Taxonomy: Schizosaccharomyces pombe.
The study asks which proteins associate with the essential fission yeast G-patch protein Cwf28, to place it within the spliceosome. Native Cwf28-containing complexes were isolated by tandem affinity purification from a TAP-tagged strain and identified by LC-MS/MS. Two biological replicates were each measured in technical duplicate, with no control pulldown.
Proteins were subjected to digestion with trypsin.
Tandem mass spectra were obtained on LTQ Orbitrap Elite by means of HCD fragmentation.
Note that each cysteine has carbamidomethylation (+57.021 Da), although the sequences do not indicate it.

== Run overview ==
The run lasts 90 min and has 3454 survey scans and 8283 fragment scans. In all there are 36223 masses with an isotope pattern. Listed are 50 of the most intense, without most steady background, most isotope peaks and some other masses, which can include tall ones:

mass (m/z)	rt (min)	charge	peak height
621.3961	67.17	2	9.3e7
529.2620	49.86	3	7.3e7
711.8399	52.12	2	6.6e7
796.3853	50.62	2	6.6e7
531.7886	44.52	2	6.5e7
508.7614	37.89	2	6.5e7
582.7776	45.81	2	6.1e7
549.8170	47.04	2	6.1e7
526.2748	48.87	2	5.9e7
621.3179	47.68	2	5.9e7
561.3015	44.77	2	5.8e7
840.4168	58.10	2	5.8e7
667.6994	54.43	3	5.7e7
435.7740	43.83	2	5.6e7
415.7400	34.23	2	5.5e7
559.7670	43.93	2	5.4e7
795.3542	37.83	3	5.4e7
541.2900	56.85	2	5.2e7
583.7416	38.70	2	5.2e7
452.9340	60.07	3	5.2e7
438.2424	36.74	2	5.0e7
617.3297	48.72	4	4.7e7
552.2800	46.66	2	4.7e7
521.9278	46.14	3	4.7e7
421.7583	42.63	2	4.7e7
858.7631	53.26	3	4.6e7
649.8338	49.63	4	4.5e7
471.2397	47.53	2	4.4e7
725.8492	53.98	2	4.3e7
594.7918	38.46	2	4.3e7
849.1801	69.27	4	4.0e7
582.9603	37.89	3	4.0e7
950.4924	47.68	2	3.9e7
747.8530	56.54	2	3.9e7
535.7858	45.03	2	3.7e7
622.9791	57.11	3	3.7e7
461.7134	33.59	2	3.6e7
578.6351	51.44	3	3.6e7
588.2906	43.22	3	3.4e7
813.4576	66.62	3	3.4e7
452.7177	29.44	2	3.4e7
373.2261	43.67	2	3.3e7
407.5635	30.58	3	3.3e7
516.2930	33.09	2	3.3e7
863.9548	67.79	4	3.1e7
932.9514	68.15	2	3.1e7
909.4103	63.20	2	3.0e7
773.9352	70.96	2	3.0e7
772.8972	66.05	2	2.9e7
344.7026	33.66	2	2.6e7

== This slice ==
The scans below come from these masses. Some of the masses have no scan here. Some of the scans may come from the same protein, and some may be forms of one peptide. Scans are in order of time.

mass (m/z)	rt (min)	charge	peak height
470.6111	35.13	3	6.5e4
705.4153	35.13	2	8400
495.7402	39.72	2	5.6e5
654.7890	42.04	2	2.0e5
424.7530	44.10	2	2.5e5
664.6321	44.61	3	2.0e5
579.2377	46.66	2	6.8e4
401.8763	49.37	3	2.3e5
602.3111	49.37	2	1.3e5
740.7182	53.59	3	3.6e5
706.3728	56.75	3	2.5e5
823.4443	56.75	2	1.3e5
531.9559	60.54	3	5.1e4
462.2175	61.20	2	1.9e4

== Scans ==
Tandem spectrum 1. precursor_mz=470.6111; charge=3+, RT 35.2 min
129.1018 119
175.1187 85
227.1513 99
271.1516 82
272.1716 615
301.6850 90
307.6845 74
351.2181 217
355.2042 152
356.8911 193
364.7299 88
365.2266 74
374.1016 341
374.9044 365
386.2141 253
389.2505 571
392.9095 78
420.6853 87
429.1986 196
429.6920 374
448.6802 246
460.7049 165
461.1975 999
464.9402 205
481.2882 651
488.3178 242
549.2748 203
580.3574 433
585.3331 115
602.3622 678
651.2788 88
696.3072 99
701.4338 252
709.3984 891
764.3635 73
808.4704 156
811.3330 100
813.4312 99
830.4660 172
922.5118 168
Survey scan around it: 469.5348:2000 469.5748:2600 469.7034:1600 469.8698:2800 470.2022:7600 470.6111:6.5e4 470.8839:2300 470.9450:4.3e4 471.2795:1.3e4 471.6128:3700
Best match: NRPLVEVNVGGKK - almost certain
From: Endoplasmic reticulum chaperone BiP (bip1, P36604)
What each peak is:
129.1018 119 y1-H2O
175.1187 85 none
227.1513 99 none
271.1516 82 b2
272.1716 615 none
301.6850 90 y6^2
307.6845 74 none
351.2181 217 y7^2
355.2042 152 b6^2
356.8911 193 none
364.7299 88 none
365.2266 74 none
374.1016 341 none
374.9044 365 none
386.2141 253 none
389.2505 571 y4
392.9095 78 none
420.6853 87 none
429.1986 196 none
429.6920 374 none
448.6802 246 none
460.7049 165 none
461.1975 999 none
464.9402 205 precursor-NH3^3
481.2882 651 b4
488.3178 242 y5
549.2748 203 none
580.3574 433 b5
585.3331 115 y6-NH3
602.3622 678 y6
651.2788 88 none
696.3072 99 none
701.4338 252 y7
709.3984 891 b6
764.3635 73 none
808.4704 156 b7
811.3330 100 none
813.4312 99 none
830.4660 172 y8
922.5118 168 b8

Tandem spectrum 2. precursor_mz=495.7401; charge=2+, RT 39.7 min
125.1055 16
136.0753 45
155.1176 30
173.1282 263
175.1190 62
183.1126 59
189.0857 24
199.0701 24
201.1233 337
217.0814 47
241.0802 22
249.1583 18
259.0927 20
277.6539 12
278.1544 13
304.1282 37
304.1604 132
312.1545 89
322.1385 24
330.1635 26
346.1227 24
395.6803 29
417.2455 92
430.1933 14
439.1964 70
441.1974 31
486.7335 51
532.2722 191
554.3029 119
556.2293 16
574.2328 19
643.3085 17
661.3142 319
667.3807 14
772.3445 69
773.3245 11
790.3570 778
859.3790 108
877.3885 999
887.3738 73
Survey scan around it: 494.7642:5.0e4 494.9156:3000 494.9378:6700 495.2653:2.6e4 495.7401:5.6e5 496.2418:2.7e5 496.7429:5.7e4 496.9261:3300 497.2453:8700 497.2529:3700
Best match: LSEEDIER - almost certain
From: Endoplasmic reticulum chaperone BiP (bip1, P36604)
What each peak is:
125.1055 16 none
136.0753 45 none
155.1176 30 none
173.1282 263 a2
175.1190 62 y1
183.1126 59 b2-H2O
189.0857 24 int SE-CO
199.0701 24 int SE-H2O
201.1233 337 b2
217.0814 47 int SE
241.0802 22 int EE-H2O
249.1583 18 none
259.0927 20 int EE
277.6539 12 none
278.1544 13 none
304.1282 37 none
304.1604 132 y2
312.1545 89 b3-H2O
322.1385 24 none
330.1635 26 b3
346.1227 24 int SEE
395.6803 29 y6^2
417.2455 92 y3
430.1933 14 y7-H2O^2
439.1964 70 y7^2
441.1974 31 b4-H2O
486.7335 51 precursor-H2O^2
532.2722 191 y4
554.3029 119 none
556.2293 16 b5-H2O
574.2328 19 b5
643.3085 17 y5-H2O
661.3142 319 y5
667.3807 14 none
772.3445 69 y6-H2O
773.3245 11 y6-NH3
790.3570 778 y6
859.3790 108 y7-H2O
877.3885 999 y7
887.3738 73 none

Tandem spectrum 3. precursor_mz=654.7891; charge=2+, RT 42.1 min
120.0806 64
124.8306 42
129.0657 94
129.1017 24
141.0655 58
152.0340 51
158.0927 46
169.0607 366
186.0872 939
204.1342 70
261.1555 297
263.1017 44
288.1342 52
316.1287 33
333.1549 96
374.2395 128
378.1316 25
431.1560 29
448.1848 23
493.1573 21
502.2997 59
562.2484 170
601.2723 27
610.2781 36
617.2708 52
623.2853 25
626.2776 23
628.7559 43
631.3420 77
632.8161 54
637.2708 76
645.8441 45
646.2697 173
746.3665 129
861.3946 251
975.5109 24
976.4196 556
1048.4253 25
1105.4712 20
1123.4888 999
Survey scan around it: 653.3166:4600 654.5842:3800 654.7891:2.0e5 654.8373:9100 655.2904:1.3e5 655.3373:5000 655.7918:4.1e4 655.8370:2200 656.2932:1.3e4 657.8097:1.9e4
Best match: GQFDDDEQLGGK - almost certain
From: Endoplasmic reticulum chaperone BiP (bip1, P36604)
What each peak is:
120.0806 64 imm. F
124.8306 42 none
129.0657 94 none
129.1017 24 y1-H2O
141.0655 58 none
152.0340 51 none
158.0927 46 a2
169.0607 366 b2-NH3
186.0872 939 b2
204.1342 70 y2
261.1555 297 y3
263.1017 44 int FD
288.1342 52 none
316.1287 33 b3-NH3
333.1549 96 b3
374.2395 128 y4
378.1316 25 int FDD
431.1560 29 b4-NH3
448.1848 23 b4
493.1573 21 int FDDD
502.2997 59 y5
562.2484 170 y10^2
601.2723 27 none
610.2781 36 none
617.2708 52 y11-H2O^2
623.2853 25 none
626.2776 23 y11^2
628.7559 43 none
631.3420 77 y6
632.8161 54 none
637.2708 76 none
645.8441 45 none
646.2697 173 precursor-NH3^2
746.3665 129 y7
861.3946 251 y8
975.5109 24 none
976.4196 556 y9
1048.4253 25 b9
1105.4712 20 y10-H2O
1123.4888 999 y10

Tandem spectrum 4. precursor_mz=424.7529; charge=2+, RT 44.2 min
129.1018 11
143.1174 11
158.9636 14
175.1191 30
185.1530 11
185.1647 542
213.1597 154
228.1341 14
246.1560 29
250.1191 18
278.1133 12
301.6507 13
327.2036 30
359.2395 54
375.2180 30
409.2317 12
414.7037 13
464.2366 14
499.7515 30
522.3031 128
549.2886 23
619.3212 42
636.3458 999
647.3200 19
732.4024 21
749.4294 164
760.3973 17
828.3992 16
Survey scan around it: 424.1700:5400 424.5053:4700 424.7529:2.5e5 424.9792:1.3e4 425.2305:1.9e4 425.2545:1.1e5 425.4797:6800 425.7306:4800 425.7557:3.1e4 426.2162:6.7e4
Best match: VINYLAR - almost certain
From: Endoplasmic reticulum chaperone BiP (bip1, P36604)
What each peak is:
129.1018 11 none
143.1174 11 none
158.9636 14 none
175.1191 30 y1
185.1530 11 none
185.1647 542 a2
213.1597 154 b2
228.1341 14 int IN
246.1560 29 y2
250.1191 18 int NY-CO
278.1133 12 int NY
301.6507 13 none
327.2036 30 b3
359.2395 54 y3
375.2180 30 y6^2
409.2317 12 none
414.7037 13 none
464.2366 14 none
499.7515 30 none
522.3031 128 y4
549.2886 23 none
619.3212 42 y5-NH3
636.3458 999 y5
647.3200 19 none
732.4024 21 y6-NH3
749.4294 164 y6
760.3973 17 none
828.3992 16 none

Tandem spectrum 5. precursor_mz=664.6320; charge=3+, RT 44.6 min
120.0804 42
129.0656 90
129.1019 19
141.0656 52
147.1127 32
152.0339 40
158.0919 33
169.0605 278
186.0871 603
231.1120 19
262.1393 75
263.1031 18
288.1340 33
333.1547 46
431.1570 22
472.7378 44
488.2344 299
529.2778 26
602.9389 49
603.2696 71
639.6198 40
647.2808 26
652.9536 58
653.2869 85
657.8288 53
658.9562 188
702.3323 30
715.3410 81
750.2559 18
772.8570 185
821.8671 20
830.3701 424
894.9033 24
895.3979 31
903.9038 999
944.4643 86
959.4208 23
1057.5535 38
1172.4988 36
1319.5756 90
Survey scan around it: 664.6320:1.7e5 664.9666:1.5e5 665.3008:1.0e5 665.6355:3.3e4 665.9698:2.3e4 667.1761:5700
Compared with scan 3, the neutral mass is about 683.31 Da heavier. Shared peaks include scan 3's b2 and b3. Shifted by that mass, divided by the ion's charge: scan 3's y3 to 944.46 (y9 here), y4 to 1057.55 (y10 here), y10^2 to 903.90 (y16^2 here).
Best match: GQFDDDEQLGGKVDPEDK - almost certain
From: Endoplasmic reticulum chaperone BiP (bip1, P36604)
What each peak is:
120.0804 42 imm. F
129.0656 90 none
129.1019 19 y1-H2O
141.0656 52 none
147.1127 32 y1
152.0339 40 none
158.0919 33 a2
169.0605 278 b2-NH3
186.0871 603 b2
231.1120 19 none
262.1393 75 y2
263.1031 18 int FD
288.1340 33 none
333.1547 46 b3
431.1570 22 b4-NH3
472.7378 44 y9^2
488.2344 299 y4
529.2778 26 y10^2
602.9389 49 y16^3
603.2696 71 y16^3 iso1
639.6198 40 none
647.2808 26 none
652.9536 58 none
653.2869 85 none
657.8288 53 y12^2
658.9562 188 precursor-NH3^3
702.3323 30 y6
715.3410 81 y13^2
750.2559 18 none
772.8570 185 y14^2
821.8671 20 none
830.3701 424 y15^2
894.9033 24 y16-H2O^2
895.3979 31 y16-NH3^2
903.9038 999 y16^2
944.4643 86 y9
959.4208 23 y17-NH3^2
1057.5535 38 y10
1172.4988 36 none
1319.5756 90 none

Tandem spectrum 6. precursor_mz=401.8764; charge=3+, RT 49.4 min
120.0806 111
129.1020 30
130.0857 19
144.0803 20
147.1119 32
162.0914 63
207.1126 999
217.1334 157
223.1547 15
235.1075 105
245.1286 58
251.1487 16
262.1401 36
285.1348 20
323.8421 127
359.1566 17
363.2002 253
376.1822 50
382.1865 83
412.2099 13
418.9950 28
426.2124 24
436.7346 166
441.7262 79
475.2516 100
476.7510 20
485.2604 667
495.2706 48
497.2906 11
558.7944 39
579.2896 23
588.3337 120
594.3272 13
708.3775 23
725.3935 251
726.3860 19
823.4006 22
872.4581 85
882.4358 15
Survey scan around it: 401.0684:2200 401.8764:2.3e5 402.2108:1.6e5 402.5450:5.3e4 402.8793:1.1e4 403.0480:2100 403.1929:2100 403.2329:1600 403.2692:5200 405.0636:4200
Best match: SFPFHIVNDK - almost certain
From: Endoplasmic reticulum chaperone BiP (bip1, P36604)
What each peak is:
120.0806 111 imm. F
129.1020 30 y1-H2O
130.0857 19 y1-NH3
144.0803 20 none
147.1119 32 y1
162.0914 63 none
207.1126 999 a2
217.1334 157 int FP-CO
223.1547 15 int HI-CO
235.1075 105 b2
245.1286 58 int FP
251.1487 16 int HI
262.1401 36 y2
285.1348 20 int FH
323.8421 127 y8^3
359.1566 17 y3-NH3
363.2002 253 y6^2
376.1822 50 y3
382.1865 83 int PFH
412.2099 13 none
418.9950 28 none
426.2124 24 none
436.7346 166 y7^2
441.7262 79 none
475.2516 100 y4
476.7510 20 y8-NH3^2
485.2604 667 y8^2
495.2706 48 int PFHI
497.2906 11 none
558.7944 39 y9^2
579.2896 23 none
588.3337 120 y5
594.3272 13 none
708.3775 23 int PFHIVN
725.3935 251 y6
726.3860 19 none
823.4006 22 none
872.4581 85 y7
882.4358 15 none

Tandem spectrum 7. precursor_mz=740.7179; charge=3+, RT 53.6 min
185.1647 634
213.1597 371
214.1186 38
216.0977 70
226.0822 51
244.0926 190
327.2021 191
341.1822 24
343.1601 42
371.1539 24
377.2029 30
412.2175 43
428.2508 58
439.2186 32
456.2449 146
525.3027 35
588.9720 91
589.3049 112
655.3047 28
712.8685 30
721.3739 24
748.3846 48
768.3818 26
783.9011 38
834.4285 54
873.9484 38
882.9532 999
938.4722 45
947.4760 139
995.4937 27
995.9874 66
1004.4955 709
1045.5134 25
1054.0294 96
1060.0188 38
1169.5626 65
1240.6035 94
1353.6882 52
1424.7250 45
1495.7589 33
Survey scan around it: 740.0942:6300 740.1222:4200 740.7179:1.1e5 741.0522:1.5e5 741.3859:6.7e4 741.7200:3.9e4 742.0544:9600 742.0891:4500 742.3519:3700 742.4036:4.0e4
Best match: IVNEPTAAAIAYGLDKTDTEK - almost certain
From: Endoplasmic reticulum chaperone BiP (bip1, P36604)
What each peak is:
185.1647 634 a2
213.1597 371 b2
214.1186 38 int VN
216.0977 70 int NE-CO
226.0822 51 int NE-H2O
244.0926 190 int NE
327.2021 191 b3
341.1822 24 int PTAA
343.1601 42 int VNE
371.1539 24 none
377.2029 30 y3
412.2175 43 int PTAAA
428.2508 58 a4
439.2186 32 b4-NH3
456.2449 146 b4
525.3027 35 int PTAAAI
588.9720 91 none
589.3049 112 none
655.3047 28 none
712.8685 30 y13^2
721.3739 24 y6
748.3846 48 y14^2
768.3818 26 none
783.9011 38 y15^2
834.4285 54 y16^2
873.9484 38 y17-H2O^2
882.9532 999 y17^2
938.4722 45 y18-H2O^2
947.4760 139 y18^2
995.4937 27 y19-H2O^2
995.9874 66 y19-NH3^2
1004.4955 709 y19^2
1045.5134 25 y20-NH3^2
1054.0294 96 y20^2
1060.0188 38 none
1169.5626 65 y10
1240.6035 94 y11
1353.6882 52 y12
1424.7250 45 y13
1495.7589 33 y14

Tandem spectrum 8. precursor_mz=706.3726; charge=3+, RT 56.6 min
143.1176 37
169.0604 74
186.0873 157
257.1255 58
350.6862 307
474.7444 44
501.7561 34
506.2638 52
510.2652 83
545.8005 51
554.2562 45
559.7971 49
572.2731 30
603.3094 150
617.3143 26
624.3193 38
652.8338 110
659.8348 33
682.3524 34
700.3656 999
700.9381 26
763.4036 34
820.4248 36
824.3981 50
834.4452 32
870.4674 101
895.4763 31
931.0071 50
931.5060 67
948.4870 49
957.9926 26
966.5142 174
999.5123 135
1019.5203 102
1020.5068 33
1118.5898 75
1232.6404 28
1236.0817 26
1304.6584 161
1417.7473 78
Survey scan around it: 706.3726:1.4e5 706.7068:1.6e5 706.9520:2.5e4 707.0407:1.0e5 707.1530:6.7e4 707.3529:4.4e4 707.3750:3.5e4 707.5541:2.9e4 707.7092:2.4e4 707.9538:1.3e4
Best match: GQAALEHLQAVEGIPPPFDK - almost certain
From: Large ribosomal subunit protein uL13A (rpl1602, O42848) (or a close relative)
What each peak is:
143.1176 37 none
169.0604 74 b2-NH3
186.0873 157 b2
257.1255 58 b3
350.6862 307 y6^2
474.7444 44 b9^2
501.7561 34 b10-NH3^2
506.2638 52 y4
510.2652 83 b10^2
545.8005 51 none
554.2562 45 int PPPFD
559.7971 49 b11^2
572.2731 30 none
603.3094 150 y5
617.3143 26 none
624.3193 38 b12^2
652.8338 110 b13^2
659.8348 33 none
682.3524 34 y6-H2O
700.3656 999 y6
700.9381 26 none
763.4036 34 none
820.4248 36 b8
824.3981 50 none
834.4452 32 none
870.4674 101 y8
895.4763 31 y16^2
931.0071 50 y17^2
931.5060 67 y17^2 iso1
948.4870 49 b9
957.9926 26 y18-NH3^2
966.5142 174 y18^2
999.5123 135 y9
1019.5203 102 b10
1020.5068 33 none
1118.5898 75 b11
1232.6404 28 none
1236.0817 26 none
1304.6584 161 b13
1417.7473 78 b14

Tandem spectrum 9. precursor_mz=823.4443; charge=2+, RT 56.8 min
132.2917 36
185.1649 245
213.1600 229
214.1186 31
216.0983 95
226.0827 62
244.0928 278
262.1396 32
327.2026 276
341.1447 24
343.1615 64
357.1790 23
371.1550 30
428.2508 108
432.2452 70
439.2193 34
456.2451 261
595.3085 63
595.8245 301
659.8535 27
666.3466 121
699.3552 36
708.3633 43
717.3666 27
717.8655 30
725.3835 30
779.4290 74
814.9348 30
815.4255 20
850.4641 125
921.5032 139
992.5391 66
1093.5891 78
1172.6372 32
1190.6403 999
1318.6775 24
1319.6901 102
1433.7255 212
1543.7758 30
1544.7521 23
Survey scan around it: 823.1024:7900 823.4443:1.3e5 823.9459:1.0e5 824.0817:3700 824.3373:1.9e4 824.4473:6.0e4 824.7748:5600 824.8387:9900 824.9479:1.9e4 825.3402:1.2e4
Relative to scan 7, this peptide measures about 574.26 Da lighter. Shared peaks include that scan's b2, b3 and b4. Shifted by that mass: that scan's y10 to 595.31 (y5 here), y11 to 666.35 (y6 here), y12 to 779.43 (y7 here), y13 to 850.46 (y8 here), y14 to 921.50 (y9 here).
Best match: IVNEPTAAAIAYGLDK - almost certain
From: Endoplasmic reticulum chaperone BiP (bip1, P36604)
What each peak is:
132.2917 36 none
185.1649 245 a2
213.1600 229 b2
214.1186 31 int VN
216.0983 95 int NE-CO
226.0827 62 int NE-H2O
244.0928 278 int NE
262.1396 32 y2
327.2026 276 b3
341.1447 24 int NEP
343.1615 64 int VNE
357.1790 23 none
371.1550 30 none
428.2508 108 a4
432.2452 70 y4
439.2193 34 b4-NH3
456.2451 261 b4
595.3085 63 y5
595.8245 301 y12^2
659.8535 27 none
666.3466 121 y6
699.3552 36 none
708.3633 43 none
717.3666 27 y14^2
717.8655 30 y14^2 iso1
725.3835 30 b7
779.4290 74 y7
814.9348 30 precursor-NH3^2
815.4255 20 none
850.4641 125 y8
921.5032 139 y9
992.5391 66 y10
1093.5891 78 y11
1172.6372 32 y12-H2O
1190.6403 999 y12
1318.6775 24 none
1319.6901 102 y13
1433.7255 212 y14
1543.7758 30 none
1544.7521 23 none

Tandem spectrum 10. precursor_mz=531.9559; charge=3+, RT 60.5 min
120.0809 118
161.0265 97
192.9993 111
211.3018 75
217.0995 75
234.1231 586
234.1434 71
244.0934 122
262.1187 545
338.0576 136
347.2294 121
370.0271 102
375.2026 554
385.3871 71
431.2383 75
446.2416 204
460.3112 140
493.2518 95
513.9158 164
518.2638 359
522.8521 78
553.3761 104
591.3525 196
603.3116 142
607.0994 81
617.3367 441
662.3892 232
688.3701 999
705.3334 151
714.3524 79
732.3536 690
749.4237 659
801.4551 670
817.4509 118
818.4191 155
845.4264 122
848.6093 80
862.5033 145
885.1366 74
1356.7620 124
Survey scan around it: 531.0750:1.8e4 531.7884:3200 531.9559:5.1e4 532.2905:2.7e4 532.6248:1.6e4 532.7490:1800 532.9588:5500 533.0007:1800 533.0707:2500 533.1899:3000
Best match: KFTPEEISAMILSK - almost certain
From: Endoplasmic reticulum chaperone BiP (bip1, P36604)
What each peak is:
120.0809 118 imm. F
161.0265 97 none
192.9993 111 none
211.3018 75 none
217.0995 75 none
234.1231 586 none
234.1434 71 y2
244.0934 122 none
262.1187 545 none
338.0576 136 none
347.2294 121 y3
370.0271 102 none
375.2026 554 none
385.3871 71 none
431.2383 75 none
446.2416 204 none
460.3112 140 y4
493.2518 95 b9-H2O^2
513.9158 164 none
518.2638 359 none
522.8521 78 none
553.3761 104 none
591.3525 196 y5
603.3116 142 b5
607.0994 81 none
617.3367 441 none
662.3892 232 y6
688.3701 999 none
705.3334 151 none
714.3524 79 none
732.3536 690 b6
749.4237 659 y7
801.4551 670 none
817.4509 118 none
818.4191 155 none
845.4264 122 none
848.6093 80 none
862.5033 145 y8
885.1366 74 none
1356.7620 124 none

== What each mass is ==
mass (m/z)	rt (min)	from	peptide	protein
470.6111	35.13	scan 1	NRPLVEVNVGGKK	bip1
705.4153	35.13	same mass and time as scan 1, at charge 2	NRPLVEVNVGGKK	bip1
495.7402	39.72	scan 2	LSEEDIER	bip1
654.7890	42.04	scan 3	GQFDDDEQLGGK	bip1
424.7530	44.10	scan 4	VINYLAR	bip1
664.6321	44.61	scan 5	GQFDDDEQLGGKVDPEDK	bip1
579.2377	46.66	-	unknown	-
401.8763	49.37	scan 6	SFPFHIVNDK	bip1
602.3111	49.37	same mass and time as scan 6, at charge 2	SFPFHIVNDK	bip1
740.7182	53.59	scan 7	IVNEPTAAAIAYGLDKTDTEK	bip1
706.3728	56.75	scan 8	GQAALEHLQAVEGIPPPFDK	rpl1602 (or a close relative)
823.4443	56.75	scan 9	IVNEPTAAAIAYGLDK	bip1
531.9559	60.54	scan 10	KFTPEEISAMILSK	bip1
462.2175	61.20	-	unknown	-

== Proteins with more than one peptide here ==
- Scans 1, 2, 3, 4, 5, 6, 7, 9 and 10: 9 peptides of Endoplasmic reticulum chaperone BiP (bip1, P36604). These scans cover residues 120-142, 144-157, 203-223, 267-273, 538-545 and 579-596 of its 663 residues.